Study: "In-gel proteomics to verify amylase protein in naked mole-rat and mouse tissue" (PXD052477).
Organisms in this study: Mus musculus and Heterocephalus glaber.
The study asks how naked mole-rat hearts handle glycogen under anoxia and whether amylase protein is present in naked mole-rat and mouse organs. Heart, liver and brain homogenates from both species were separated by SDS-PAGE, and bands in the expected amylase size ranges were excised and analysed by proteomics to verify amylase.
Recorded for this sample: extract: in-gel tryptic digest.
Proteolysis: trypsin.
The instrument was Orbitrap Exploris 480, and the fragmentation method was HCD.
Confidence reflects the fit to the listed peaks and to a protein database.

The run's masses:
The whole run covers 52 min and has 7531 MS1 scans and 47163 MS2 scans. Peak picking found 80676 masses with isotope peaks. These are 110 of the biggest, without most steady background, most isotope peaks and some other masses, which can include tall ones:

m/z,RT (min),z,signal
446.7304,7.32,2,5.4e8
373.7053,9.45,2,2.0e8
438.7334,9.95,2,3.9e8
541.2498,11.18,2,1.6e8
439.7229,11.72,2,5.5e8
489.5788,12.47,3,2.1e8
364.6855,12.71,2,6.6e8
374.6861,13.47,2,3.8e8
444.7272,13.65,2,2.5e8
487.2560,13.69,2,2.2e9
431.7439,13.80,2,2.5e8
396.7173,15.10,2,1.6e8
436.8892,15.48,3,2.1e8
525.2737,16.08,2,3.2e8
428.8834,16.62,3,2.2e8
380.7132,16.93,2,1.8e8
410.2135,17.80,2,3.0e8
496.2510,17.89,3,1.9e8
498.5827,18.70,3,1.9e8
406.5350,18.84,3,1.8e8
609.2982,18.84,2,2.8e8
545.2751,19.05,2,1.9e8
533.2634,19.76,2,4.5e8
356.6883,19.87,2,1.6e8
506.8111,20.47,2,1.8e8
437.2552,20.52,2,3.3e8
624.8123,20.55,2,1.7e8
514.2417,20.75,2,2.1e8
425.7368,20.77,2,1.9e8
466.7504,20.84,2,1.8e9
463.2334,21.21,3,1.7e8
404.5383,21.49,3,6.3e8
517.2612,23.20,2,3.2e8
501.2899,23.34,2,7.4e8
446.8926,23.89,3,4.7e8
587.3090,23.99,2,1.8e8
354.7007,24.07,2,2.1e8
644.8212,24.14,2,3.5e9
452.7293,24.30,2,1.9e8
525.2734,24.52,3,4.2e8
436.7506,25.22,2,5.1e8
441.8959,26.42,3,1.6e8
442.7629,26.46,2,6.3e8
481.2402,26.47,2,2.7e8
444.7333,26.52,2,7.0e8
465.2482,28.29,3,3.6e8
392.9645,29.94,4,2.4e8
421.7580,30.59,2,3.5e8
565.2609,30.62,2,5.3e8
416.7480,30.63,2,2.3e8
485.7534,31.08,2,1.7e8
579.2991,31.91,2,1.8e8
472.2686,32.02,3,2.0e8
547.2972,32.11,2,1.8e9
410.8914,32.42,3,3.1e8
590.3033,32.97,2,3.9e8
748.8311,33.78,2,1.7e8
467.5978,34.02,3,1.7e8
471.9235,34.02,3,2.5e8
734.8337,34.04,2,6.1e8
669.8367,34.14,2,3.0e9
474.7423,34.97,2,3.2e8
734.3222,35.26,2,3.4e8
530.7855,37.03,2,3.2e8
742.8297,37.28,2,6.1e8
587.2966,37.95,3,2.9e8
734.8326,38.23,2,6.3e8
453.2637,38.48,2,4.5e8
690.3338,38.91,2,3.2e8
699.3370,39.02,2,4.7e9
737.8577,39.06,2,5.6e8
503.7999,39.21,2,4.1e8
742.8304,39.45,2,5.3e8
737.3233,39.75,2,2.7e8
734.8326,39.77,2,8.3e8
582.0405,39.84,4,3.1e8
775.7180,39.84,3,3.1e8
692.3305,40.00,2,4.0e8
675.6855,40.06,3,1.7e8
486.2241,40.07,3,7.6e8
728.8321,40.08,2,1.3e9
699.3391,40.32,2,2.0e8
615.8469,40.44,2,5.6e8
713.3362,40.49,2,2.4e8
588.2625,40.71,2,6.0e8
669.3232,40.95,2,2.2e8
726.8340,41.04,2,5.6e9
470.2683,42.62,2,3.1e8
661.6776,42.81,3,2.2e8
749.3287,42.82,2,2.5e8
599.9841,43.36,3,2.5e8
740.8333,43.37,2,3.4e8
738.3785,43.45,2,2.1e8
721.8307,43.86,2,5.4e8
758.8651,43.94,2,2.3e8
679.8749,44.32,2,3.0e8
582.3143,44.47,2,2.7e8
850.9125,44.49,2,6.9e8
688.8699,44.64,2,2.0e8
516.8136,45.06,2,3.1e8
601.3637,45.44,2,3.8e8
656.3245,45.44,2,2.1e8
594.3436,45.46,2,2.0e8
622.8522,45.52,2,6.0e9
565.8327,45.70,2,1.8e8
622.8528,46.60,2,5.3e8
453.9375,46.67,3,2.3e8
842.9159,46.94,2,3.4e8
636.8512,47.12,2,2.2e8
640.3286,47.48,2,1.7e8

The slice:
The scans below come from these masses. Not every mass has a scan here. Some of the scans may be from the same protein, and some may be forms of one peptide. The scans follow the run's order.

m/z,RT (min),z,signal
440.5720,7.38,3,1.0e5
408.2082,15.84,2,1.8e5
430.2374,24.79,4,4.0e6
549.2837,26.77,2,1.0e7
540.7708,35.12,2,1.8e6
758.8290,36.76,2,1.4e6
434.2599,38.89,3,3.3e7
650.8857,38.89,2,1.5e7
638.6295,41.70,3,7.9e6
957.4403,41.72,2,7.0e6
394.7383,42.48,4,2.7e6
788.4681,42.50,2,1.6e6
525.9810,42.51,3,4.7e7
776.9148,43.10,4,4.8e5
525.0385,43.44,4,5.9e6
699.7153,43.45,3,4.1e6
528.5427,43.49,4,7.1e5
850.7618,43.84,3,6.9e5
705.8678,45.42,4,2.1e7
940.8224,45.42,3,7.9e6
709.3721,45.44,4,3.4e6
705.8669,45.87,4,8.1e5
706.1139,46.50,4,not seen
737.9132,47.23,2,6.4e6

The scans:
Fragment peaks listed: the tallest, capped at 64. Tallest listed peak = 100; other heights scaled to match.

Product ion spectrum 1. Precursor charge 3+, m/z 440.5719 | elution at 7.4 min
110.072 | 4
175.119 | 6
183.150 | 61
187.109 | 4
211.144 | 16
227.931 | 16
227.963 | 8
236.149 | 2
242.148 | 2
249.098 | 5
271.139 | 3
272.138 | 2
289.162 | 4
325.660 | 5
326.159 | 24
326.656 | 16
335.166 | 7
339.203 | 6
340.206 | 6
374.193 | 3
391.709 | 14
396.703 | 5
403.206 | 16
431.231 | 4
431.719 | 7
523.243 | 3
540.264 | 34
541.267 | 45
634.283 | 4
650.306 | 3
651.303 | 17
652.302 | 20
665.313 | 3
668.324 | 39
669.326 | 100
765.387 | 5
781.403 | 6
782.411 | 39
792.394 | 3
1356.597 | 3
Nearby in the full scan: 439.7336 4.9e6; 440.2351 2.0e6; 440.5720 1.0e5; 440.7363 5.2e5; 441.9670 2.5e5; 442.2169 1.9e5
Ions assigned: nothing assigned
Suggested sequence: unassigned

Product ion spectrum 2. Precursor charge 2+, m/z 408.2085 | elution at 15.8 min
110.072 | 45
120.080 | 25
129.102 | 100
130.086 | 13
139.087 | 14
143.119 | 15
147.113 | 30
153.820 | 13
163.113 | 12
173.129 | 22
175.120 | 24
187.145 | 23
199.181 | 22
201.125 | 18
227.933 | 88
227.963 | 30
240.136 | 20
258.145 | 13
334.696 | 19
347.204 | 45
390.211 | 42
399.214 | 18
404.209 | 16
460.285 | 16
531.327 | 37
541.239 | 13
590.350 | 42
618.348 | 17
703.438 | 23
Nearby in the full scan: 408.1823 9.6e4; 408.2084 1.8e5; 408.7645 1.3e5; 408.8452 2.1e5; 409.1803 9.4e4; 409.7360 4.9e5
Ions assigned: nothing assigned
Suggested sequence: no peptide assigned

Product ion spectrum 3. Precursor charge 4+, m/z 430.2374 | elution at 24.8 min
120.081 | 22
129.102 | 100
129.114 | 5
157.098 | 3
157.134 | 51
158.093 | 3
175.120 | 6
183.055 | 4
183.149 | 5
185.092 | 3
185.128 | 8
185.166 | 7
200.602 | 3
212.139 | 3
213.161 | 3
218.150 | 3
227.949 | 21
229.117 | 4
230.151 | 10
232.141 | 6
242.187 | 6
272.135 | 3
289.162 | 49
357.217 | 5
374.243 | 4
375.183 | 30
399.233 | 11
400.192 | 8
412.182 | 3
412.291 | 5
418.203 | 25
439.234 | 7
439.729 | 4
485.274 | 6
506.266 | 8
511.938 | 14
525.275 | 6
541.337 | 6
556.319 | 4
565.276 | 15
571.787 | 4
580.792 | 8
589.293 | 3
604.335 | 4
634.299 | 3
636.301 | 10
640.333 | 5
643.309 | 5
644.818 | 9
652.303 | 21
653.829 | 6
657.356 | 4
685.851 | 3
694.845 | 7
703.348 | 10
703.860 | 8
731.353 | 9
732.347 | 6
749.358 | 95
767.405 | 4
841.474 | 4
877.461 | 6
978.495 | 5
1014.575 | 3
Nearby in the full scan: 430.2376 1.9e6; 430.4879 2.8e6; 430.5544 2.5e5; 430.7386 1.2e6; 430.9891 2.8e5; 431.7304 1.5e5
Ions assigned:
| m/z | ion |
|---|---|
| 175.120 | y1 +R |
| 232.141 | y2 +G |
| 289.162 | y3 +G |
| 418.203 | y4 +E |
| 565.276 | y5 +F |
| 652.303 | y6 +S |
| 749.358 | y7 +P |
| 375.183 | y7^2 |
| 877.461 | y8 +K |
| 439.234 | y8^2 |
| 978.495 | y9 +T |
| 525.275 | y10^2 +A |
| 589.293 | y11^2 +Q |
| 653.829 | y12^2 +E |
| 703.348 | y13^2 +V |
| 767.405 | y14^2 +K |
| 511.938 | y14^3 |
| 185.128 | b2 +AI |
| 412.291 | b4 +KV |
| 541.337 | b5 +E |
| 841.474 | b8 +QAT |
| 158.093 | y1-NH3 |
| 272.135 | y3-NH3 |
| 400.192 | y4-H2O |
| 200.602 | y4-H2O^2 |
| 634.299 | y6-H2O |
| 731.353 | y7-H2O |
| 580.792 | y11-NH3^2 |
| 644.818 | y12-H2O^2 |
| 694.845 | y13-NH3^2 |
| 157.134 | a2 |
| 157.098 | int(PS-CO) |
| 185.092 | int(PS) |
| 212.139 | int(TK-H2O) |
| 229.117 | int(VE) |
| 230.151 | int(TK) |
| 242.187 | int(IK) |
| 485.274 | int(KVEQ) |
| 120.081 | imm. F |
| 129.114 | imm. R |
Suggested sequence: AIKVEQATKPSFEGGR (almost certain, 99%)
Protein: RNA-binding motif protein, X chromosome (RBMX, A0A0P6IYE9, Heterocephalus glaber)

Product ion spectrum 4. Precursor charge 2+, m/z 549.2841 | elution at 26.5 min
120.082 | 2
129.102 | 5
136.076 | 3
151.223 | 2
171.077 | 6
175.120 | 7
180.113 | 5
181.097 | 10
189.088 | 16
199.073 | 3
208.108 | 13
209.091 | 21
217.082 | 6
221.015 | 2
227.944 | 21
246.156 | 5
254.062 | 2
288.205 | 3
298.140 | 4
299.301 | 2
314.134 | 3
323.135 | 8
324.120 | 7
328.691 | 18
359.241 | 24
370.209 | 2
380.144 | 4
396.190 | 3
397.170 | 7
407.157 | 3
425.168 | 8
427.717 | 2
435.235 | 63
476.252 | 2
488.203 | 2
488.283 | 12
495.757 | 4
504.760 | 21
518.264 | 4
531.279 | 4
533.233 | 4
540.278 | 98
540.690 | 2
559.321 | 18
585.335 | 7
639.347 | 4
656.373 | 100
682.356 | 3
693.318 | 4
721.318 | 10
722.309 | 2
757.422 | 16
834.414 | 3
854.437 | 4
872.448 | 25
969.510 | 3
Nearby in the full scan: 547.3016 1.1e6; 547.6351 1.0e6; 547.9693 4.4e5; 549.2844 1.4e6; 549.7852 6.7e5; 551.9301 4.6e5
Ions assigned:
| m/z | ion |
|---|---|
| 246.156 | y2 +RA |
| 359.241 | y3 +L |
| 488.283 | y4 +E |
| 559.321 | y5 +A |
| 656.373 | y6 +P |
| 328.691 | y6^2 |
| 757.422 | y7 +T |
| 872.448 | y8 +D |
| 969.510 | y9 +P |
| 504.760 | b9^2 |
| 639.347 | y6-NH3 |
| 370.209 | y7-H2O^2 |
| 854.437 | y8-H2O |
| 476.252 | y9-H2O^2 |
| 208.108 | b2-H2O |
| 209.091 | b2-NH3 |
| 323.135 | b3-H2O |
| 324.120 | b3-NH3 |
| 425.168 | b4-NH3 |
| 721.318 | b7-H2O |
| 495.757 | b9-H2O^2 |
| 540.278 | parent-H2O^2 |
| 189.088 | int(DT-CO) |
| 199.073 | int(DT-H2O) |
| 217.082 | int(DT) |
| 298.140 | int(PAE) |
| 314.134 | int(PDT) |
Suggested sequence: QPDTPAELRA (almost certain, 99%)
Protein: Maleylacetoacetate isomerase (GSTZ1, A0A0N8ESN9, Heterocephalus glaber)

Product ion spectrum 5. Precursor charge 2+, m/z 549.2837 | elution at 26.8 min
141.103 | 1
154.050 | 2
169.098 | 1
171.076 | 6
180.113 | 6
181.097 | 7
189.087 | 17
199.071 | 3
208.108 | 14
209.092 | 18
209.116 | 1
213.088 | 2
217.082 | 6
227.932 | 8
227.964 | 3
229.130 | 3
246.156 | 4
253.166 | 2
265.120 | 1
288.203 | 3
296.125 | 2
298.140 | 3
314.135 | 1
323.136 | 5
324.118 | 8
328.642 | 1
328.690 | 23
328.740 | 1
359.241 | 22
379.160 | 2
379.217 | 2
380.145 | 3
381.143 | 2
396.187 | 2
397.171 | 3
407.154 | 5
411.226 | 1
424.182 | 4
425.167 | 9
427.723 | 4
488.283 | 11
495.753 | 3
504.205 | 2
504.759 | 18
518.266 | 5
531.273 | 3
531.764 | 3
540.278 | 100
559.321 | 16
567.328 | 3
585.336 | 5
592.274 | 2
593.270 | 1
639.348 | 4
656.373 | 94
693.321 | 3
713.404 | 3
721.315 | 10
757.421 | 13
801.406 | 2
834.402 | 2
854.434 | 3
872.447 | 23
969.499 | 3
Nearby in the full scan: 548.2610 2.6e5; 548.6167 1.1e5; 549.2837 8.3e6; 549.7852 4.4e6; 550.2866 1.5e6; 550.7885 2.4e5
The same precursor as scan 4 and at about the same time. Shared peaks include that scan's y3, y4, y5, y6, y6^2, y7, y8 and y9.
Ions assigned:
| m/z | ion |
|---|---|
| 246.156 | y2 +RA |
| 359.241 | y3 +L |
| 488.283 | y4 +E |
| 559.321 | y5 +A |
| 656.373 | y6 +P |
| 328.690 | y6^2 |
| 757.421 | y7 +T |
| 379.217 | y7^2 |
| 872.447 | y8 +D |
| 969.499 | y9 +P |
| 504.759 | b9^2 |
| 229.130 | y2-NH3 |
| 639.348 | y6-NH3 |
| 854.434 | y8-H2O |
| 427.723 | y8-H2O^2 |
| 208.108 | b2-H2O |
| 209.092 | b2-NH3 |
| 323.136 | b3-H2O |
| 324.118 | b3-NH3 |
| 424.182 | b4-H2O |
| 425.167 | b4-NH3 |
| 592.274 | b6-H2O |
| 721.315 | b7-H2O |
| 834.402 | b8-H2O |
| 495.753 | b9-H2O^2 |
| 540.278 | parent-H2O^2 |
| 141.103 | int(PA-CO) |
| 169.098 | int(PA) |
| 189.087 | int(DT-CO) |
| 199.071 | int(DT-H2O) |
| 213.088 | int(PD) |
| 217.082 | int(DT) |
| 296.125 | int(PDT-H2O) |
| 298.140 | int(PAE) |
| 314.135 | int(PDT) |
| 411.226 | int(PAEL) |
| 567.328 | int(PAELR) |
Suggested sequence: QPDTPAELRA (almost certain, 99%)
Protein: Maleylacetoacetate isomerase (GSTZ1, A0A0N8ESN9, Heterocephalus glaber)

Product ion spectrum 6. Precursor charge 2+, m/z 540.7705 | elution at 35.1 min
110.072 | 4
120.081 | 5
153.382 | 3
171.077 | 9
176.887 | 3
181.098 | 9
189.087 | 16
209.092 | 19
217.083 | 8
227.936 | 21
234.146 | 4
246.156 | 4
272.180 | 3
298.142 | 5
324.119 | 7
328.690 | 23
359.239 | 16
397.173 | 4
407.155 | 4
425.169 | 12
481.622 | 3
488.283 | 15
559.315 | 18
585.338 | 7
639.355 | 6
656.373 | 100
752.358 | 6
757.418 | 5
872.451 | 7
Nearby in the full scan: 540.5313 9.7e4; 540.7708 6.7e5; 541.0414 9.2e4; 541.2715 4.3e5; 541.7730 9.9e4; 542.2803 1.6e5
Relative to scan 5, this peptide measures about 17.03 Da lighter. Recurring here: scan 5's y2, y3, y4, y5, y6, y6^2, y7 and y8.
Ions assigned:
| m/z | ion |
|---|---|
| 246.156 | y2 +RA |
| 359.239 | y3 +L |
| 488.283 | y4 +E |
| 559.315 | y5 +A |
| 656.373 | y6 +P |
| 328.690 | y6^2 |
| 757.418 | y7 +T |
| 872.451 | y8 +D |
| 209.092 | b2 +[Gln->pyro-Glu]-QP |
| 324.119 | b3 +D |
| 425.169 | b4 +T |
| 407.155 | b4-H2O |
| 181.098 | a2 |
| 397.173 | a4 |
| 189.087 | int(DT-CO) |
| 217.083 | int(DT) |
| 298.142 | int(PAE) |
Suggested sequence: [Gln->pyro-Glu]-QPDTPAELRA (almost certain, 99%)
Protein: Maleylacetoacetate isomerase (GSTZ1, A0A0N8ESN9, Heterocephalus glaber)

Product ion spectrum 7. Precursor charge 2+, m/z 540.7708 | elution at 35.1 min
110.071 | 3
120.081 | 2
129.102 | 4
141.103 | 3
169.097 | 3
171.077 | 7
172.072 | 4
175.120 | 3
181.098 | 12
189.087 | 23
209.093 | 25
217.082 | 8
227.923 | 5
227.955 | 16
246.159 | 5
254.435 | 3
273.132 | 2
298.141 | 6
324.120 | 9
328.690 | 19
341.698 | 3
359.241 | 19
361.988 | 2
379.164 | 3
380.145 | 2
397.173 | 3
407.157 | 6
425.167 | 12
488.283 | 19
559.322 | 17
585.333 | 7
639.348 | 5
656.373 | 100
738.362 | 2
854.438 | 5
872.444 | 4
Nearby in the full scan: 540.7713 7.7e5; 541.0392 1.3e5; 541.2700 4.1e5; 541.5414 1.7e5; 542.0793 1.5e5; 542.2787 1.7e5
Same precursor as scan 6 and at about the same time. Shared peaks include scan 6's b4, y2, y3, y4, y5, y6, y6^2 and y8.
Ions assigned:
| m/z | ion |
|---|---|
| 246.159 | y2 +RA |
| 359.241 | y3 +L |
| 488.283 | y4 +E |
| 559.322 | y5 +A |
| 656.373 | y6 +P |
| 328.690 | y6^2 |
| 872.444 | y8 +DT |
| 209.093 | b2 +[Gln->pyro-Glu]-QP |
| 324.120 | b3 +D |
| 425.167 | b4 +T |
| 639.348 | y6-NH3 |
| 854.438 | y8-H2O |
| 407.157 | b4-H2O |
| 181.098 | a2 |
| 397.173 | a4 |
| 141.103 | int(PA-CO) |
| 169.097 | int(PA) |
| 189.087 | int(DT-CO) |
| 217.082 | int(DT) |
| 298.141 | int(PAE) |
Suggested sequence: [Gln->pyro-Glu]-QPDTPAELRA (almost certain, 99%)
Protein: Maleylacetoacetate isomerase (GSTZ1, A0A0N8ESN9, Heterocephalus glaber)

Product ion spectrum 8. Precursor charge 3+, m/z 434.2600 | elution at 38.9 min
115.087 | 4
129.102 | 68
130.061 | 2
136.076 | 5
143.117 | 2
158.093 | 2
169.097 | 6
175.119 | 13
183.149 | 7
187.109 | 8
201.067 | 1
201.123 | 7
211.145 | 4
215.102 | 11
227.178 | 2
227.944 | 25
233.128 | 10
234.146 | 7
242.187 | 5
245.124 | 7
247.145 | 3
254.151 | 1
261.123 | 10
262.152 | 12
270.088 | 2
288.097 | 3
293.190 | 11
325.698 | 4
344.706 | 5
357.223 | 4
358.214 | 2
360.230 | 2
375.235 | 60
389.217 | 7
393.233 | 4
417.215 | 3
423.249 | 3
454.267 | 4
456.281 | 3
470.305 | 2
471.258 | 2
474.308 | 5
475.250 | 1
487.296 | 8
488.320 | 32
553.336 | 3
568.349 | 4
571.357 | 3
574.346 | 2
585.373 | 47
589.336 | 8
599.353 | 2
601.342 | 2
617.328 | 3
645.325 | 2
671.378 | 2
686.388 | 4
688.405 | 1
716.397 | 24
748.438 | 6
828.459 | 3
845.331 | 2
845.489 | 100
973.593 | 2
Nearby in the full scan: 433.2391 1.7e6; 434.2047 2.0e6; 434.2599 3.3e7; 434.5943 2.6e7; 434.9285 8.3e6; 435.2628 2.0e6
Ions assigned:
| m/z | ion |
|---|---|
| 175.119 | y1 +R |
| 262.152 | y2 +S |
| 375.235 | y3 +I |
| 488.320 | y4 +I |
| 585.373 | y5 +P |
| 293.190 | y5^2 |
| 748.438 | y6 +Y |
| 845.489 | y7 +P |
| 423.249 | y7^2 |
| 973.593 | y8 +K |
| 487.296 | y8^2 |
| 215.102 | b2 +VD |
| 456.281 | b4 +LK |
| 553.336 | b5 +P |
| 716.397 | b6 +Y |
| 158.093 | y1-NH3 |
| 245.124 | y2-NH3 |
| 357.223 | y3-H2O |
| 470.305 | y4-H2O |
| 568.349 | y5-NH3 |
| 828.459 | y7-NH3 |
| 187.109 | a2 |
| 688.405 | a6 |
| 183.149 | int(PI-CO) |
| 201.123 | int(IS) |
| 211.145 | int(PI) |
| 227.178 | int(II) |
| 233.128 | int(PY-CO) |
| 242.187 | int(LK) |
| 261.123 | int(PY) |
| 389.217 | int(KPY) |
| 454.267 | int(DLKP) |
| 471.258 | int(PYPI) |
| 671.378 | int(PYPIIS) |
| 136.076 | imm. Y |
Suggested sequence: VDLKPYPIISR (almost certain, 99%)
Protein: Maleylacetoacetate isomerase (GSTZ1, A0A0N8ESN9, Heterocephalus glaber)

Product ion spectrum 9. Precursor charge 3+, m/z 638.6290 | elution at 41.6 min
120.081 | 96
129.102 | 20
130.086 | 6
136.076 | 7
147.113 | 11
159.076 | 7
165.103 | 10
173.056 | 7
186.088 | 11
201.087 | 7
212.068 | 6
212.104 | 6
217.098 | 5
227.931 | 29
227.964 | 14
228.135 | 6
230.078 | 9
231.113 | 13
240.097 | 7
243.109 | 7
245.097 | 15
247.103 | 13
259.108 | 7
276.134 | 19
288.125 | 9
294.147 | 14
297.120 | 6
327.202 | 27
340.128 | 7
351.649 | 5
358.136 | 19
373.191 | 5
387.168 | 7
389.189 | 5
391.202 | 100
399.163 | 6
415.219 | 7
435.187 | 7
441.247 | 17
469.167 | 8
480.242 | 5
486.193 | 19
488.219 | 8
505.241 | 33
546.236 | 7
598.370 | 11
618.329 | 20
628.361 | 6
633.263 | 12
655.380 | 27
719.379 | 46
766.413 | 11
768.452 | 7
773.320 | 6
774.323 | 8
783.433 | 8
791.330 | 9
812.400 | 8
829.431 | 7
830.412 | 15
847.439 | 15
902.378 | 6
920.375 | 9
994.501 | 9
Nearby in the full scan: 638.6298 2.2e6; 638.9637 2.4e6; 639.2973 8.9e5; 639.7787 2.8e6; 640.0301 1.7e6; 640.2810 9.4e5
Ions assigned:
| m/z | ion |
|---|---|
| 147.113 | y1 +K |
| 294.147 | y2 +M[Oxidation] |
| 391.202 | y3 +P |
| 505.241 | y4 +N |
| 618.329 | y5 +L |
| 719.379 | y6 +T |
| 847.439 | y7 +Q |
| 994.501 | y8 +F |
| 173.056 | b2 +DG |
| 230.078 | b3 +G |
| 358.136 | b4 +Q |
| 486.193 | b5 +Q |
| 633.263 | b6 +F |
| 791.330 | b8 +SA |
| 920.375 | b9 +E |
| 129.102 | y1-H2O |
| 130.086 | y1-NH3 |
| 327.202 | y3-CH4SO |
| 373.191 | y3-H2O |
| 441.247 | y4-CH4SO |
| 488.219 | y4-NH3 |
| 655.380 | y6-CH4SO |
| 783.433 | y7-CH4SO |
| 829.431 | y7-H2O |
| 830.412 | y7-NH3 |
| 415.219 | y7-H2O^2 |
| 212.068 | b3-H2O |
| 340.128 | b4-H2O |
| 469.167 | b5-NH3 |
| 773.320 | b8-H2O |
| 902.378 | b9-H2O |
| 159.076 | int(SA) |
| 186.088 | int(GQ) |
| 201.087 | int(AE) |
| 212.104 | int(NP) |
| 228.135 | int(LN) |
| 243.109 | int(GGQ) |
| 245.097 | int(PM[Oxidation]) |
| 276.134 | int(QF) |
| 435.187 | int(FSAE) |
| 120.081 | imm. F |
Suggested sequence: DGGQQFSAEFQTLNPM[Oxidation]K (almost certain, 99%)
Protein: Maleylacetoacetate isomerase (GSTZ1, A0A0N8ESN9, Heterocephalus glaber)

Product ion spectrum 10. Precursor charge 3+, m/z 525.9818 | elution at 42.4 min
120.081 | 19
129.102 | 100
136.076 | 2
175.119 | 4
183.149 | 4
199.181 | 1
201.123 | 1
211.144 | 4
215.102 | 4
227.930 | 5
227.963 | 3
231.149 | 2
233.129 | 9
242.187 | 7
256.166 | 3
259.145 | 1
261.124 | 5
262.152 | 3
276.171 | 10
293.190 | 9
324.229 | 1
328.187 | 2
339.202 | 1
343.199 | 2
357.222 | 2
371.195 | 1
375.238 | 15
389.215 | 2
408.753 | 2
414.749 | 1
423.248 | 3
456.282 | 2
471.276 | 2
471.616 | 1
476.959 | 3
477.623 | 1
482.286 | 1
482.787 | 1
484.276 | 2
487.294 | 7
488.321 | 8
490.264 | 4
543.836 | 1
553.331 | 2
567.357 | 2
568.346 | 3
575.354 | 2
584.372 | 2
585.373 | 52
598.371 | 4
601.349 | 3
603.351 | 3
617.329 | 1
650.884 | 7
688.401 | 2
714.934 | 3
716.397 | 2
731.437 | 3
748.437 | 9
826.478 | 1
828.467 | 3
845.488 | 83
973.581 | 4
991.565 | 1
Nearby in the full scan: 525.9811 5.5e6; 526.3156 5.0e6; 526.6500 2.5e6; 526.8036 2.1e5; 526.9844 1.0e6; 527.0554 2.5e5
Compared with scan 8, the neutral mass is about 275.17 Da heavier. Recurring here: that scan's y4, y5, y5^2, y6, y7, y7^2, y8 and y8^2. Shifted by that mass: scan 8's b2 to 490.264 (b4 here), b4 to 731.437 (b6 here), b6 to 991.565 (b8 here).
Ions assigned:
| m/z | ion |
|---|---|
| 175.119 | y1 +R |
| 262.152 | y2 +S |
| 488.321 | y4 +II |
| 585.373 | y5 +P |
| 293.190 | y5^2 |
| 748.437 | y6 +Y |
| 845.488 | y7 +P |
| 423.248 | y7^2 |
| 973.581 | y8 +K |
| 487.294 | y8^2 |
| 543.836 | y9^2 +L |
| 650.884 | y11^2 +VD |
| 714.934 | y12^2 +K |
| 476.959 | y12^3 |
| 276.171 | b2 +FK |
| 375.238 | b3 +V |
| 490.264 | b4 +D |
| 603.351 | b5 +L |
| 731.437 | b6 +K |
| 414.749 | b7^2 +P |
| 991.565 | b8 +Y |
| 601.349 | b10^2 +PI |
| 357.222 | y3-H2O |
| 567.357 | y5-H2O |
| 568.346 | y5-NH3 |
| 828.467 | y7-NH3 |
| 259.145 | b2-NH3 |
| 575.354 | a5 |
| 183.149 | int(PI-CO) |
| 201.123 | int(IS) |
| 211.144 | int(PI) |
| 215.102 | int(VD) |
| 233.129 | int(PY-CO) |
| 242.187 | int(LK) |
| 261.124 | int(PY) |
| 324.229 | int(PII) |
| 328.187 | int(VDL) |
| 343.199 | int(KVD) |
| 389.215 | int(KPY) |
| 456.282 | int(KVDL) |
| 120.081 | imm. F |
| 136.076 | imm. Y |
Suggested sequence: FKVDLKPYPIISR (almost certain, 99%)
Protein: Maleylacetoacetate isomerase (GSTZ1, A0A0N8ESN9, Heterocephalus glaber)

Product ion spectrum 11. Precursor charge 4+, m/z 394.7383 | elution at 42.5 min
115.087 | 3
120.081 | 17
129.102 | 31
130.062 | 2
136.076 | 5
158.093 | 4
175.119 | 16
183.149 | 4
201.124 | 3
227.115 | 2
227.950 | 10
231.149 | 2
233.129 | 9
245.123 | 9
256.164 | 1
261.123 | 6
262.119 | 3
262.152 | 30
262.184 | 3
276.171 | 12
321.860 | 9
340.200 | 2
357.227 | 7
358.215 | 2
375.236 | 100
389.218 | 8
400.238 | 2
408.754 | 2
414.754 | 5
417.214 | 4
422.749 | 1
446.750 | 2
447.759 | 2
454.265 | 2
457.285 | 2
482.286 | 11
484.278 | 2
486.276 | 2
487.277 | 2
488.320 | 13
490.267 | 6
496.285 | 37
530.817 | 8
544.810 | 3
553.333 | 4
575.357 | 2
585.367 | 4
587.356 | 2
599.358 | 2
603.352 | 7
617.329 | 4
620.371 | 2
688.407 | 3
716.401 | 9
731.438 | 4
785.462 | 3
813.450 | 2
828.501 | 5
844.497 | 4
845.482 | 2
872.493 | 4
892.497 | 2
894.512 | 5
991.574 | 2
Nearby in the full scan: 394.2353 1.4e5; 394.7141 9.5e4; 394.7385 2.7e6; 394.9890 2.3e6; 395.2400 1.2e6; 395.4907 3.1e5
Same neutral mass as scan 10, at another charge and at about the same time. Recurring here: that scan's b6, b7^2, b8, y1, y2, y4, y5 and y7.
Ions assigned:
| m/z | ion |
|---|---|
| 175.119 | y1 +R |
| 262.152 | y2 +S |
| 488.320 | y4 +II |
| 585.367 | y5 +P |
| 845.482 | y7 +PY |
| 276.171 | b2 +FK |
| 375.236 | b3 +V |
| 490.267 | b4 +D |
| 603.352 | b5 +L |
| 731.438 | b6 +K |
| 828.501 | b7 +P |
| 414.754 | b7^2 |
| 991.574 | b8 +Y |
| 496.285 | b8^2 |
| 544.810 | b9^2 +P |
| 158.093 | y1-NH3 |
| 245.123 | y2-NH3 |
| 357.227 | b3-H2O |
| 358.215 | b3-NH3 |
| 487.277 | b8-H2O^2 |
| 575.357 | a5 |
| 201.124 | int(IS) |
| 233.129 | int(PY-CO) |
| 261.123 | int(PY) |
| 389.218 | int(KPY) |
| 454.265 | int(DLKP) |
| 120.081 | imm. F |
| 136.076 | imm. Y |
Suggested sequence: FKVDLKPYPIISR (almost certain, 99%)
Protein: Maleylacetoacetate isomerase (GSTZ1, A0A0N8ESN9, Heterocephalus glaber)

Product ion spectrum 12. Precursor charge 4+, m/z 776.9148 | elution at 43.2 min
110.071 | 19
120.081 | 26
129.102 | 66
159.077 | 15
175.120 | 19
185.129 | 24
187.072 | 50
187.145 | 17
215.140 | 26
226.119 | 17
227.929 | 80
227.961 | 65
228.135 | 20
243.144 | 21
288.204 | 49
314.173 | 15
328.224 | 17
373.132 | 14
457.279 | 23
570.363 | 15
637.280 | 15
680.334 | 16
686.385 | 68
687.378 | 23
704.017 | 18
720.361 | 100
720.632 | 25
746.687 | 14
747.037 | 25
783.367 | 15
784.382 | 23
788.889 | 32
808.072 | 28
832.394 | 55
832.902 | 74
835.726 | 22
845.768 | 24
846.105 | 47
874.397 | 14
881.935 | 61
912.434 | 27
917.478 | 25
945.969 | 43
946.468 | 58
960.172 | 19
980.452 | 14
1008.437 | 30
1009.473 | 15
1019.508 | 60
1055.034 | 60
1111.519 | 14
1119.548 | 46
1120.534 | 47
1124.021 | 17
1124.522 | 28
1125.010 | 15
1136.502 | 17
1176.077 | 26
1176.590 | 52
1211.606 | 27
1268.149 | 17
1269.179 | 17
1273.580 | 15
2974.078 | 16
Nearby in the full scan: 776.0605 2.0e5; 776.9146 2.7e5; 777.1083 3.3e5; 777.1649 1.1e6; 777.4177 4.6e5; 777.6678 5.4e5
Ions assigned:
| m/z | ion |
|---|---|
| 175.120 | y1 +R |
| 288.204 | y2 +L |
| 686.385 | y6 |
| 720.361 | y12^2 |
| 788.889 | y13^2 +H |
| 881.935 | y15^2 +VS |
| 945.969 | y16^2 +Q |
| 1019.508 | y17^2 +F |
| 1119.548 | y19^2 +EA |
| 1176.077 | y20^2 +L |
| 1211.606 | y21^2 +A |
| 808.072 | y21^3 |
| 1268.149 | y22^2 +L |
| 845.768 | y22^3 |
| 228.135 | b2 +IN |
| 457.279 | b4 +KT |
| 570.363 | b5 +L |
| 185.129 | int(LA) |
| 187.145 | int(TL-CO) |
| 215.140 | int(TL) |
| 226.119 | int(QP) |
| 314.173 | int(ALE) |
| 328.224 | int(TLL) |
| 110.071 | imm. H |
| 120.081 | imm. F |
| 846.105 | y22^3 M+1 |
| 946.468 | y16^2 M+1 |
Suggested sequence: INKTLLALEAFQVSHPC[Carbamidomethyl]RQPDTPAELR (almost certain, 99%)
Protein: Maleylacetoacetate isomerase (GSTZ1, A0A0N8ESN9, Heterocephalus glaber)

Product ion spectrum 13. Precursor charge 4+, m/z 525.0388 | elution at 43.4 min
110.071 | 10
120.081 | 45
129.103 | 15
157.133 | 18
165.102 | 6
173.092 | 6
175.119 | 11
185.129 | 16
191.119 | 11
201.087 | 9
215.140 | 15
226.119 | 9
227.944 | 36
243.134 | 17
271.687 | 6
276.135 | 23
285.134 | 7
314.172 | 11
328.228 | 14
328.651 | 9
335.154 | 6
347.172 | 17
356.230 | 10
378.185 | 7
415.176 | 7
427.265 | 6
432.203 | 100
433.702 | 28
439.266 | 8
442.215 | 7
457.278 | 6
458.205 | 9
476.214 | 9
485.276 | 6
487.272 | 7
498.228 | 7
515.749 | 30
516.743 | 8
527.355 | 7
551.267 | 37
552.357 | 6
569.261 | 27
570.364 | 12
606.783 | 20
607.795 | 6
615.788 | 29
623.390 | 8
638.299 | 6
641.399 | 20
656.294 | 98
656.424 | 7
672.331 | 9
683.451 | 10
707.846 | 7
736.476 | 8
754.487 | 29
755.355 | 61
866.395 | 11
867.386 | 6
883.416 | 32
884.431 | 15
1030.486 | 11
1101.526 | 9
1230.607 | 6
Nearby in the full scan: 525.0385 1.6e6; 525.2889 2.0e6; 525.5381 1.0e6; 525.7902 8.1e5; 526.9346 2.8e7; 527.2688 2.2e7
Relative to scan 12, the neutral mass is about 1007.50 Da lighter. Shared peaks include scan 12's b4, b5 and y1. Moved by the same mass, divided by the ion's charge: scan 12's y13^2 to 285.134 (y4^2 here), y15^2 to 378.185 (y6^2 here), y16^2 to 442.215 (y7^2 here), y17^2 to 515.749 (y8^2 here), y19^2 to 615.788 (y10^2 here).
Ions assigned:
| m/z | ion |
|---|---|
| 175.119 | y1 +R |
| 335.154 | y2 +C[Carbamidomethyl] |
| 432.203 | y3 +P |
| 569.261 | y4 +H |
| 285.134 | y4^2 |
| 656.294 | y5 +S |
| 328.651 | y5^2 |
| 755.355 | y6 +V |
| 378.185 | y6^2 |
| 883.416 | y7 +Q |
| 442.215 | y7^2 |
| 1030.486 | y8 +F |
| 515.749 | y8^2 |
| 1101.526 | y9 +A |
| 551.267 | y9^2 |
| 615.788 | y10^2 +E |
| 672.331 | y11^2 +L |
| 707.846 | y12^2 +A |
| 356.230 | b3 +INK |
| 457.278 | b4 +T |
| 570.364 | b5 +L |
| 683.451 | b6 +L |
| 754.487 | b7 +A |
| 415.176 | y3-NH3 |
| 866.395 | y7-NH3 |
| 433.702 | y7-NH3^2 |
| 606.783 | y10-H2O^2 |
| 439.266 | b4-H2O |
| 736.476 | b7-H2O |
| 157.133 | int(LA-CO) |
| 173.092 | int(EA-CO) |
| 185.129 | int(LA) |
| 201.087 | int(EA) |
| 215.140 | int(TL) |
| 243.134 | int(LE) |
| 276.135 | int(FQ) |
| 314.172 | int(ALE) |
| 347.172 | int(AFQ) |
| 476.214 | int(EAFQ) |
| 110.071 | imm. H |
| 120.081 | imm. F |
Suggested sequence: INKTLLALEAFQVSHPC[Carbamidomethyl]R (almost certain, 99%)
Protein: Maleylacetoacetate isomerase (GSTZ1, A0A0N8ESN9, Heterocephalus glaber)

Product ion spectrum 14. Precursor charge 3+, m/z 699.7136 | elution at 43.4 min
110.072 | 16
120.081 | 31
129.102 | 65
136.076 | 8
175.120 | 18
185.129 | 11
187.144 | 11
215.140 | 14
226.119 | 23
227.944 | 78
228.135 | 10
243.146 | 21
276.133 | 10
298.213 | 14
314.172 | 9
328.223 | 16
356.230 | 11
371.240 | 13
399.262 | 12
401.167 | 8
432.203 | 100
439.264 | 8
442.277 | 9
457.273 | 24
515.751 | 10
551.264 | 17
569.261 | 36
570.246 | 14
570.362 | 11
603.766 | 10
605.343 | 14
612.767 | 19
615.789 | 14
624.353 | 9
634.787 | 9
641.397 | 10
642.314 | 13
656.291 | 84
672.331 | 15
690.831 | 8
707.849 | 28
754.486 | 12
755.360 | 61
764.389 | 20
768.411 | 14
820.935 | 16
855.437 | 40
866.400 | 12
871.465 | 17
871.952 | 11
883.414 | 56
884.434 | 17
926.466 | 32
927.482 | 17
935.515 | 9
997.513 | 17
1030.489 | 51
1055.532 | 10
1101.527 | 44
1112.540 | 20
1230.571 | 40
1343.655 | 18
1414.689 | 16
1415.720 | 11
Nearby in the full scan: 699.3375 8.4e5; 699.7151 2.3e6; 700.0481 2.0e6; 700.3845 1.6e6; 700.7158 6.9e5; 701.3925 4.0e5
Same neutral mass as scan 13, at another charge and at about the same time. Shared peaks include that scan's y7, y8, y8^2, y9, y9^2, y10^2, y11^2 and y12^2.
Ions assigned:
| m/z | ion |
|---|---|
| 175.120 | y1 +R |
| 432.203 | y3 +PC[Carbamidomethyl] |
| 569.261 | y4 +H |
| 656.291 | y5 +S |
| 755.360 | y6 +V |
| 883.414 | y7 +Q |
| 1030.489 | y8 +F |
| 515.751 | y8^2 |
| 1101.527 | y9 +A |
| 551.264 | y9^2 |
| 1230.571 | y10 +E |
| 615.789 | y10^2 |
| 1343.655 | y11 +L |
| 672.331 | y11^2 |
| 1414.689 | y12 +A |
| 707.849 | y12^2 |
| 764.389 | y13^2 +L |
| 820.935 | y14^2 +L |
| 871.465 | y15^2 +T |
| 935.515 | y16^2 +K |
| 228.135 | b2 +IN |
| 356.230 | b3 +K |
| 457.273 | b4 +T |
| 570.362 | b5 +L |
| 754.486 | b7 +LA |
| 866.400 | y7-NH3 |
| 439.264 | b4-H2O |
| 185.129 | int(LA) |
| 187.144 | int(TL-CO) |
| 215.140 | int(TL) |
| 243.146 | int(NK) |
| 276.133 | int(FQ) |
| 298.213 | int(LLA) |
| 314.172 | int(ALE) |
| 328.223 | int(TLL) |
| 399.262 | int(TLLA) |
| 110.072 | imm. H |
| 120.081 | imm. F |
Suggested sequence: INKTLLALEAFQVSHPC[Carbamidomethyl]R (almost certain, 99%)
Protein: Maleylacetoacetate isomerase (GSTZ1, A0A0N8ESN9, Heterocephalus glaber)

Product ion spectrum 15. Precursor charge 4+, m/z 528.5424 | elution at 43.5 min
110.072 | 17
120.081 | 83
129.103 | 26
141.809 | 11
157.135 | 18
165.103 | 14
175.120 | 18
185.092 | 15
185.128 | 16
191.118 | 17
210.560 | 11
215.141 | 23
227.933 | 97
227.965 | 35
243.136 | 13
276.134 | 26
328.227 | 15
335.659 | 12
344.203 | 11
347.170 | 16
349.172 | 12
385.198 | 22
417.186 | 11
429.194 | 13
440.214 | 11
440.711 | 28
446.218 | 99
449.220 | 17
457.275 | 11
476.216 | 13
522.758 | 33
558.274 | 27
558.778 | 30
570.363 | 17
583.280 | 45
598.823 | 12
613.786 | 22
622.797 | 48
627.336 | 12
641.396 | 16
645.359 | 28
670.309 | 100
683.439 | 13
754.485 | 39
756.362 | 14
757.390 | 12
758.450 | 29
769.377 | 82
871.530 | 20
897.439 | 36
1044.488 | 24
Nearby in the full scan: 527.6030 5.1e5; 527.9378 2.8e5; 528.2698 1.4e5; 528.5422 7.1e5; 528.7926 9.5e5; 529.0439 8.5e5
Relative to scan 13, the neutral mass is about 14.01 Da heavier. Shared peaks include that scan's b4, b5, b6, b7 and y1. Shifted by that mass, divided by the ion's charge: scan 13's y3 to 446.218, y4 to 583.280, y5 to 670.309, y5^2 to 335.659, y6 to 769.377.
Ions assigned:
| m/z | ion |
|---|---|
| 175.120 | y1 +R |
| 446.218 | y3 +PC[Propionamide] |
| 583.280 | y4 +H |
| 670.309 | y5 +S |
| 335.659 | y5^2 |
| 769.377 | y6 +V |
| 385.198 | y6^2 |
| 897.439 | y7 +Q |
| 449.220 | y7^2 |
| 522.758 | y8^2 +F |
| 558.274 | y9^2 +A |
| 622.797 | y10^2 +E |
| 457.275 | b4 |
| 570.363 | b5 +L |
| 683.439 | b6 +L |
| 754.485 | b7 +A |
| 429.194 | y3-NH3 |
| 440.214 | y7-H2O^2 |
| 440.711 | y7-NH3^2 |
| 613.786 | y10-H2O^2 |
| 157.135 | int(LA-CO) |
| 185.128 | int(LA) |
| 215.141 | int(TL) |
| 243.136 | int(LE) |
| 276.134 | int(FQ) |
| 347.170 | int(AFQ) |
| 476.216 | int(EAFQ) |
| 110.072 | imm. H |
| 120.081 | imm. F |
| 558.778 | y9^2 M+1 |
Suggested sequence: INKTLLALEAFQVSHPC[Propionamide]R (more likely than not, 75%)
Protein: Maleylacetoacetate isomerase (GSTZ1, A0A0N8ESN9, Heterocephalus glaber), if the peptide is right

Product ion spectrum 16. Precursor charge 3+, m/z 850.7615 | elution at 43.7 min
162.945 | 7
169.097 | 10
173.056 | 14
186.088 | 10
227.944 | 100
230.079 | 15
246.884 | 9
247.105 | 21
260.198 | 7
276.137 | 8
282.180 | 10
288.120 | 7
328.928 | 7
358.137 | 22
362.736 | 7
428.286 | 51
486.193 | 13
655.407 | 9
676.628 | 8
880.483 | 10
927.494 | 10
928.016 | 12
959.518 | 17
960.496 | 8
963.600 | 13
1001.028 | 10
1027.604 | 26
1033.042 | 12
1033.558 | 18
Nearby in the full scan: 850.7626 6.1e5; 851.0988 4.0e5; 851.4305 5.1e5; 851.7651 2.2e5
Relative to scan 9, this peptide measures about 636.40 Da heavier. Recurring here: that scan's b2, b3, b4 and b5. Moved by the same mass: that scan's y3 to 1027.604 (y9 here).
Ions assigned:
| m/z | ion |
|---|---|
| 260.198 | y2 +LK |
| 428.286 | y4 +PA |
| 655.407 | y6 +QV |
| 1027.604 | y9 +PM[Oxidation]K |
| 880.483 | y15^2 |
| 959.518 | y17^2 +SA |
| 1033.042 | y18^2 +F |
| 173.056 | b2 +DG |
| 230.079 | b3 +G |
| 358.137 | b4 +Q |
| 486.193 | b5 +Q |
| 963.600 | y9-CH4SO |
| 169.097 | int(PA) |
| 186.088 | int(GQ) |
| 276.137 | int(QF) |
| 282.180 | int(PAL) |
| 288.120 | int(SAE) |
Suggested sequence: DGGQQFSAEFQTLNPM[Oxidation]KQVPALK (highly likely, 90%)
Protein: Maleylacetoacetate isomerase (GSTZ1, A0A0N8ESN9, Heterocephalus glaber)

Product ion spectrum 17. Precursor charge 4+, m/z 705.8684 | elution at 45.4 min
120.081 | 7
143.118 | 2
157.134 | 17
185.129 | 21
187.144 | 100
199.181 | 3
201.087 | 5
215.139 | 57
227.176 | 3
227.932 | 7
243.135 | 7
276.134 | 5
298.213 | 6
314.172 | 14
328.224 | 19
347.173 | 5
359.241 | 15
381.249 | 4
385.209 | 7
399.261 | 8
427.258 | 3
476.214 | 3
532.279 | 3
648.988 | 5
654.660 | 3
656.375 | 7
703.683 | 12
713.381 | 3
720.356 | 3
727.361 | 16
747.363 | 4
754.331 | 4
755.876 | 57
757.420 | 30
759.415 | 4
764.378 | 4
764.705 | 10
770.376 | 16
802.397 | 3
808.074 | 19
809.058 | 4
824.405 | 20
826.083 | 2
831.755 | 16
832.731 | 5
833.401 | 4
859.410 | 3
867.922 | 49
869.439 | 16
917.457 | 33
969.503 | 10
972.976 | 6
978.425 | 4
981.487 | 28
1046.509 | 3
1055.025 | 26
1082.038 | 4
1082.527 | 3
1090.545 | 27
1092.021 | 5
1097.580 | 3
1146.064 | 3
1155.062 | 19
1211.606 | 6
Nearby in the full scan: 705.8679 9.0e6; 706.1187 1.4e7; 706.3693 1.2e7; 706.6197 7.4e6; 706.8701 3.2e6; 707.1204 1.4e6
Compared with scan 4, the neutral mass is about 1722.89 Da heavier. The peaks in common include scan 4's y3, y6, y7 and y9.
Ions assigned:
| m/z | ion |
|---|---|
| 359.241 | y3 +LRA |
| 656.375 | y6 +PAE |
| 757.420 | y7 +T |
| 969.503 | y9 +PD |
| 755.876 | y13^2 |
| 824.405 | y14^2 +H |
| 867.922 | y15^2 +S |
| 917.457 | y16^2 +V |
| 981.487 | y17^2 +Q |
| 654.660 | y17^3 |
| 1055.025 | y18^2 +F |
| 703.683 | y18^3 |
| 1090.545 | y19^2 +A |
| 727.361 | y19^3 |
| 1155.062 | y20^2 +E |
| 770.376 | y20^3 |
| 1211.606 | y21^2 +L |
| 808.074 | y21^3 |
| 831.755 | y22^3 +A |
| 869.439 | y23^3 +L |
| 215.139 | b2 +TL |
| 328.224 | b3 +L |
| 399.261 | b4 +A |
| 747.363 | y13-NH3^2 |
| 859.410 | y15-NH3^2 |
| 972.976 | y17-NH3^2 |
| 1046.509 | y18-NH3^2 |
| 1146.064 | y20-H2O^2 |
| 381.249 | b4-H2O |
| 187.144 | a2 |
| 157.134 | int(LA-CO) |
| 185.129 | int(LA) |
| 199.181 | int(LL-CO) |
| 201.087 | int(EA) |
| 227.176 | int(LL) |
| 243.135 | int(LE) |
| 276.134 | int(FQ) |
| 298.213 | int(LLA) |
| 314.172 | int(ALE) |
| 347.173 | int(AFQ) |
| 385.209 | int(ALEA) |
| 427.258 | int(LALE) |
| 476.214 | int(EAFQ) |
| 754.331 | int(PC[Carbamidomethyl]RQPD) |
| 120.081 | imm. F |
Suggested sequence: TLLALEAFQVSHPC[Carbamidomethyl]RQPDTPAELRA (almost certain, 99%)
Protein: Maleylacetoacetate isomerase (GSTZ1, A0A0N8ESN9, Heterocephalus glaber)

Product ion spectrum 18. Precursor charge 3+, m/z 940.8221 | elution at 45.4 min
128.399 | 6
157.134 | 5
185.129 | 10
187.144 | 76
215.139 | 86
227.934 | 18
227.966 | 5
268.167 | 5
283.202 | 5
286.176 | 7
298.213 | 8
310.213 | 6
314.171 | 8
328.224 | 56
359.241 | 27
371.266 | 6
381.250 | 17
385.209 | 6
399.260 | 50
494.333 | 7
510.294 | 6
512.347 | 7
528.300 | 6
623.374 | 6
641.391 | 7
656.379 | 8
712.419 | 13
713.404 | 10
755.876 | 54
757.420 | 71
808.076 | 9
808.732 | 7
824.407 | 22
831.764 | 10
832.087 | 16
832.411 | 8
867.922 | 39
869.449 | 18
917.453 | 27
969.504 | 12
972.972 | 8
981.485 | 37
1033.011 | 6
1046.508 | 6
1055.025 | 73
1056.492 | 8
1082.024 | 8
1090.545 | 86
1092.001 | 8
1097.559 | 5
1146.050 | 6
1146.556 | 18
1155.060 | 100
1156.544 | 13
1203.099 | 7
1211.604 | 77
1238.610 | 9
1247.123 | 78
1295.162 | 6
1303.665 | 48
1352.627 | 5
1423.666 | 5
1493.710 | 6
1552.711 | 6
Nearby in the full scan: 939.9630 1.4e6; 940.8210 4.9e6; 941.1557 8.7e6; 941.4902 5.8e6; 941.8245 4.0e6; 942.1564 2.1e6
Same neutral mass as scan 17, at another charge and at about the same time. The peaks in common include scan 17's y15^2, y16^2, y17^2, y18^2, y19^2, y20^2, y21^2 and y23^3.
Ions assigned:
| m/z | ion |
|---|---|
| 359.241 | y3 +LRA |
| 656.379 | y6 +PAE |
| 757.420 | y7 +T |
| 969.504 | y9 +PD |
| 1097.559 | y10 +Q |
| 755.876 | y13^2 +PC[Carbamidomethyl]R |
| 824.407 | y14^2 +H |
| 867.922 | y15^2 +S |
| 917.453 | y16^2 +V |
| 981.485 | y17^2 +Q |
| 1055.025 | y18^2 +F |
| 1090.545 | y19^2 +A |
| 1155.060 | y20^2 +E |
| 1211.604 | y21^2 +L |
| 1247.123 | y22^2 +A |
| 1303.665 | y23^2 +L |
| 869.449 | y23^3 |
| 215.139 | b2 +TL |
| 328.224 | b3 +L |
| 399.260 | b4 +A |
| 512.347 | b5 +L |
| 641.391 | b6 +E |
| 712.419 | b7 +A |
| 1493.710 | y13-NH3 |
| 972.972 | y17-NH3^2 |
| 1046.508 | y18-NH3^2 |
| 1082.024 | y19-NH3^2 |
| 1146.050 | y20-H2O^2 |
| 1146.556 | y20-NH3^2 |
| 1203.099 | y21-NH3^2 |
| 1238.610 | y22-NH3^2 |
| 1295.162 | y23-NH3^2 |
| 310.213 | b3-H2O |
| 381.250 | b4-H2O |
| 494.333 | b5-H2O |
| 623.374 | b6-H2O |
| 187.144 | a2 |
| 371.266 | a4 |
| 157.134 | int(LA-CO) |
| 185.129 | int(LA) |
| 298.213 | int(LLA) |
| 314.171 | int(ALE) |
| 385.209 | int(ALEA) |
Suggested sequence: TLLALEAFQVSHPC[Carbamidomethyl]RQPDTPAELRA (almost certain, 99%)
Protein: Maleylacetoacetate isomerase (GSTZ1, A0A0N8ESN9, Heterocephalus glaber)

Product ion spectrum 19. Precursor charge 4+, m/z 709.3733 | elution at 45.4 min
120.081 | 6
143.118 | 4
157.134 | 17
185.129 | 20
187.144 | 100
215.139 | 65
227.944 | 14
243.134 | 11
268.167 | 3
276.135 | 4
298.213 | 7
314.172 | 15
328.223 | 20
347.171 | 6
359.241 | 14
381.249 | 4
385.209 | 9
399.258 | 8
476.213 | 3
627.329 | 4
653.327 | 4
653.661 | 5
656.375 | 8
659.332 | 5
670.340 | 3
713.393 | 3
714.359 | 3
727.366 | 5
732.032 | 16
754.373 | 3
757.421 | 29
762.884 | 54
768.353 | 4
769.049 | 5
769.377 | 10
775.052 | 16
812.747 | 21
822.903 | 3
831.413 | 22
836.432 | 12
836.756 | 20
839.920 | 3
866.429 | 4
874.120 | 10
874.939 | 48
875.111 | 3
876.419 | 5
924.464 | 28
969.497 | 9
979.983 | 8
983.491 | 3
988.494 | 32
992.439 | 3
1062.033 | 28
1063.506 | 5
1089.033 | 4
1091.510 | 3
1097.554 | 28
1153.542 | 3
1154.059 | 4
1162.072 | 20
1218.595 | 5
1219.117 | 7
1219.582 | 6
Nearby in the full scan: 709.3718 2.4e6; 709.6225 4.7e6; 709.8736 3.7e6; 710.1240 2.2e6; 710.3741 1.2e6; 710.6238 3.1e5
Compared with scan 17, this peptide measures about 14.02 Da heavier. The peaks in common include that scan's b2, b3, b4, y3, y6, y7 and y9. Shifted by that mass, divided by the ion's charge: scan 17's y13^2 to 762.884, y14^2 to 831.413, y15^2 to 874.939, y16^2 to 924.464, y17^2 to 988.494.
Ions assigned:
| m/z | ion |
|---|---|
| 359.241 | y3 +LRA |
| 656.375 | y6 +PAE |
| 757.421 | y7 +T |
| 969.497 | y9 +PD |
| 1097.554 | y10 +Q |
| 627.329 | y11^2 +R |
| 714.359 | y12^2 +C[Propionamide] |
| 762.884 | y13^2 +P |
| 831.413 | y14^2 +H |
| 874.939 | y15^2 +S |
| 924.464 | y16^2 +V |
| 988.494 | y17^2 +Q |
| 659.332 | y17^3 |
| 1062.033 | y18^2 +F |
| 732.032 | y19^3 +A |
| 1162.072 | y20^2 +E |
| 775.052 | y20^3 |
| 1218.595 | y21^2 +L |
| 812.747 | y21^3 |
| 836.432 | y22^3 +A |
| 874.120 | y23^3 +L |
| 215.139 | b2 +TL |
| 328.223 | b3 +L |
| 399.258 | b4 +A |
| 754.373 | y13-NH3^2 |
| 822.903 | y14-NH3^2 |
| 866.429 | y15-NH3^2 |
| 979.983 | y17-NH3^2 |
| 1089.033 | y19-NH3^2 |
| 1153.542 | y20-NH3^2 |
| 381.249 | b4-H2O |
| 187.144 | a2 |
| 157.134 | int(LA-CO) |
| 185.129 | int(LA) |
| 243.134 | int(LE) |
| 276.135 | int(FQ) |
| 298.213 | int(LLA) |
| 314.172 | int(ALE) |
| 347.171 | int(AFQ) |
| 385.209 | int(ALEA) |
| 476.213 | int(EAFQ) |
| 120.081 | imm. F |
Suggested sequence: TLLALEAFQVSHPC[Propionamide]RQPDTPAELRA (more likely than not, 80%)
Protein: Maleylacetoacetate isomerase (GSTZ1, A0A0N8ESN9, Heterocephalus glaber), if the peptide is right

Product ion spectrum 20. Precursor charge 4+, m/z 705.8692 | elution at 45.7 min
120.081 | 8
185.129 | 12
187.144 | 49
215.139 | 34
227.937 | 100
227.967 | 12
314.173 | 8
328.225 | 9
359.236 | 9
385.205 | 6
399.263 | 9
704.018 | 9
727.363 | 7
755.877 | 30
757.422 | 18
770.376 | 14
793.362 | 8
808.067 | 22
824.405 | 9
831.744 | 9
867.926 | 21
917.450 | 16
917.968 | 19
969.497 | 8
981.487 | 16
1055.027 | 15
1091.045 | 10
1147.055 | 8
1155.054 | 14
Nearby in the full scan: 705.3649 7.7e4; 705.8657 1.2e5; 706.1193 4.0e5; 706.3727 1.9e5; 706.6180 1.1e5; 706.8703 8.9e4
The same precursor as scan 17 and at about the same time. The peaks in common include scan 17's y16^2, y17^2, y18^2, y19^3, y20^2, y20^3, y21^3 and y22^3.
Ions assigned:
| m/z | ion |
|---|---|
| 359.236 | y3 +LRA |
| 757.422 | y7 |
| 969.497 | y9 +PD |
| 755.877 | y13^2 |
| 824.405 | y14^2 +H |
| 867.926 | y15^2 +S |
| 917.450 | y16^2 +V |
| 981.487 | y17^2 +Q |
| 1055.027 | y18^2 +F |
| 727.363 | y19^3 +A |
| 1155.054 | y20^2 +E |
| 770.376 | y20^3 |
| 808.067 | y21^3 +L |
| 831.744 | y22^3 +A |
| 215.139 | b2 +TL |
| 328.225 | b3 +L |
| 399.263 | b4 +A |
| 917.968 | b16-NH3^2 |
| 187.144 | a2 |
| 185.129 | int(LA) |
| 314.173 | int(ALE) |
| 120.081 | imm. F |
Suggested sequence: TLLALEAFQVSHPC[Carbamidomethyl]RQPDTPAELRA (almost certain, 99%)
Protein: Maleylacetoacetate isomerase (GSTZ1, A0A0N8ESN9, Heterocephalus glaber)

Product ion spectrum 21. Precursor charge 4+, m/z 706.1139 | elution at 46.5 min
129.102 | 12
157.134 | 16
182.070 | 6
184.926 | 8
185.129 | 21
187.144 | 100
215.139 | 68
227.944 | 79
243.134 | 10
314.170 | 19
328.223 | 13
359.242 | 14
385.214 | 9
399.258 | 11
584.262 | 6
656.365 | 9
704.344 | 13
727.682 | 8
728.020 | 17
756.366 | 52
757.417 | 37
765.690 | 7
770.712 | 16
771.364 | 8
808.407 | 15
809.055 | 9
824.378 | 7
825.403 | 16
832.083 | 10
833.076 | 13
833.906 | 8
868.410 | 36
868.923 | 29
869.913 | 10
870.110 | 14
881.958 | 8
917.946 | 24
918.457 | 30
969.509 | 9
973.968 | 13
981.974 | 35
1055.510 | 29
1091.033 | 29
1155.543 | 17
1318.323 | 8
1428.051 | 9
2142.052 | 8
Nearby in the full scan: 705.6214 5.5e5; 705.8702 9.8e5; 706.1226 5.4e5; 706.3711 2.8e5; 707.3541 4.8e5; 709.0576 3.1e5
Compared with scan 20, the neutral mass is about 0.98 Da heavier. The peaks in common include that scan's b2, b3, b4, y3, y7 and y9. Shifted by that mass, divided by the ion's charge: scan 20's y13^2 to 756.366, y15^2 to 868.410, y16^2 to 917.946, y17^2 to 981.974, y18^2 to 1055.510.
Ions assigned:
| m/z | ion |
|---|---|
| 359.242 | y3 +LRA |
| 656.365 | y6 +PAE |
| 757.417 | y7 +T |
| 969.509 | y9 +PD |
| 756.366 | y13^2 |
| 868.410 | y15^2 +SH |
| 917.946 | y16^2 +V |
| 981.974 | y17^2 +Q |
| 1055.510 | y18^2 +F |
| 1091.033 | y19^2 +A |
| 727.682 | y19^3 |
| 1155.543 | y20^2 +E |
| 770.712 | y20^3 |
| 808.407 | y21^3 +L |
| 832.083 | y22^3 +A |
| 215.139 | b2 +TL |
| 328.223 | b3 +L |
| 399.258 | b4 +A |
| 918.457 | b16-NH3^2 |
| 187.144 | a2 |
| 157.134 | int(LA-CO) |
| 185.129 | int(LA) |
| 243.134 | int(LE) |
| 314.170 | int(ALE) |
| 728.020 | y19^3 M+1 |
Suggested sequence: TLLALEAFQVSHPC[Carbamidomethyl]RQ[Deamidated]PDTPAELRA (highly likely, 95%)
Protein: Maleylacetoacetate isomerase (GSTZ1, A0A0N8ESN9, Heterocephalus glaber)

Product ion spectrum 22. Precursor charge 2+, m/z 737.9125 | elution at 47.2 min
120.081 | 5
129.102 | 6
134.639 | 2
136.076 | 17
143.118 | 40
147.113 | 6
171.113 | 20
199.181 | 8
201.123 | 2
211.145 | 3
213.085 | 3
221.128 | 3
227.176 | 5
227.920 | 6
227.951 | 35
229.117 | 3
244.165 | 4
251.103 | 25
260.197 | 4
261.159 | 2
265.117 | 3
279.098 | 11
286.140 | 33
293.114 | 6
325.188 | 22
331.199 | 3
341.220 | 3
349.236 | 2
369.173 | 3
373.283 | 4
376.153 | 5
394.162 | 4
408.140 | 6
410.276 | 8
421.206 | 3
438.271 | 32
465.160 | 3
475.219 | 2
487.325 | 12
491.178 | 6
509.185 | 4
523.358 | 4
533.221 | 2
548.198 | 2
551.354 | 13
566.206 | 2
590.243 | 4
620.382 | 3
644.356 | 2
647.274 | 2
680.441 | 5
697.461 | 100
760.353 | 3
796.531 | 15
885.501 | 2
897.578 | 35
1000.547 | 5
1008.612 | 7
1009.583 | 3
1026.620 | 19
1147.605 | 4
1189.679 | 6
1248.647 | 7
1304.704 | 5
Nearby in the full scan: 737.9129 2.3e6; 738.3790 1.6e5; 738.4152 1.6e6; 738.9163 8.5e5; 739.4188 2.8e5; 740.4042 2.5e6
Ions assigned:
| m/z | ion |
|---|---|
| 147.113 | y1 +K |
| 260.197 | y2 +I |
| 373.283 | y3 +L |
| 487.325 | y4 +N |
| 697.461 | y6 +PI |
| 349.236 | y6^2 |
| 796.531 | y7 +V |
| 897.578 | y8 +T |
| 1026.620 | y9 +E |
| 1189.679 | y10 +Y |
| 1304.704 | y11 +D |
| 171.113 | b2 +GI |
| 286.140 | b3 +D |
| 129.102 | y1-H2O |
| 680.441 | y6-NH3 |
| 1008.612 | y9-H2O |
| 760.353 | b7-H2O |
| 143.118 | a2 |
| 199.181 | int(LI-CO) |
| 201.123 | int(TV) |
| 211.145 | int(PI) |
| 227.176 | int(LI) |
| 229.117 | int(ID) |
| 251.103 | int(DY-CO) |
| 265.117 | int(YE-CO) |
| 279.098 | int(DY) |
| 293.114 | int(YE) |
| 325.188 | int(PIN) |
| 341.220 | int(INL) |
| 376.153 | int(YET-H2O) |
| 394.162 | int(YET) |
| 408.140 | int(DYE) |
| 438.271 | int(PINL) |
| 509.185 | int(DYET) |
| 551.354 | int(PINLI) |
| 136.076 | imm. Y |
Suggested sequence: GIDYETVPINLIK (almost certain, 99%)
Protein: Maleylacetoacetate isomerase (GSTZ1, A0A0N8ESN9, Heterocephalus glaber)

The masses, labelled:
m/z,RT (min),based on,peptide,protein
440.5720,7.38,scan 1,not assigned,-
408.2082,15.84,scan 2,not assigned,-
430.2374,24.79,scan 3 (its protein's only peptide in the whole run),AIKVEQATKPSFEGGR,RBMX (rests on one peptide)
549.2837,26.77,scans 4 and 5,QPDTPAELRA,GSTZ1
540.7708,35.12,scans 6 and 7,[Gln->pyro-Glu]-QPDTPAELRA,GSTZ1
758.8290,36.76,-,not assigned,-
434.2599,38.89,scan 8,VDLKPYPIISR,GSTZ1
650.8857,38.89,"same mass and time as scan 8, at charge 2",VDLKPYPIISR,GSTZ1
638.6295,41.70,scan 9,DGGQQFSAEFQTLNPM[Oxidation]K,GSTZ1
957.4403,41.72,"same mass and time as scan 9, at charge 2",DGGQQFSAEFQTLNPM[Oxidation]K,GSTZ1
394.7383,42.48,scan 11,FKVDLKPYPIISR,GSTZ1
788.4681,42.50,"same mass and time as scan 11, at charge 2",FKVDLKPYPIISR,GSTZ1
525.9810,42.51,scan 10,FKVDLKPYPIISR,GSTZ1
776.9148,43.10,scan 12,INKTLLALEAFQVSHPC[Carbamidomethyl]RQPDTPAELR,GSTZ1
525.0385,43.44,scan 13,INKTLLALEAFQVSHPC[Carbamidomethyl]R,GSTZ1
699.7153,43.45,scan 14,INKTLLALEAFQVSHPC[Carbamidomethyl]R,GSTZ1
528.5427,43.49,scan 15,INKTLLALEAFQVSHPC[Propionamide]R (uncertain),"GSTZ1, if the peptide is right"
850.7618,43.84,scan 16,DGGQQFSAEFQTLNPM[Oxidation]KQVPALK,GSTZ1
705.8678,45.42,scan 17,TLLALEAFQVSHPC[Carbamidomethyl]RQPDTPAELRA,GSTZ1
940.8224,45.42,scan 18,TLLALEAFQVSHPC[Carbamidomethyl]RQPDTPAELRA,GSTZ1
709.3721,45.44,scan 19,TLLALEAFQVSHPC[Propionamide]RQPDTPAELRA (uncertain),"GSTZ1, if the peptide is right"
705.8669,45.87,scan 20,TLLALEAFQVSHPC[Carbamidomethyl]RQPDTPAELRA,GSTZ1
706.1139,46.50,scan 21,TLLALEAFQVSHPC[Carbamidomethyl]RQ[Deamidated]PDTPAELRA,GSTZ1
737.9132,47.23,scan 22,GIDYETVPINLIK,GSTZ1

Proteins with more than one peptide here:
- Scans 4, 5, 6, 7, 8, 9, 10, 11, 12, 13, 14, 16, 17, 18, 20, 21 and 22: 9 peptides of Maleylacetoacetate isomerase (GSTZ1, A0A0N8ESN9, Heterocephalus glaber). These scans cover residues 80-115 and 228-268 of its 268 residues. Scans 15 and 19 may belong here too.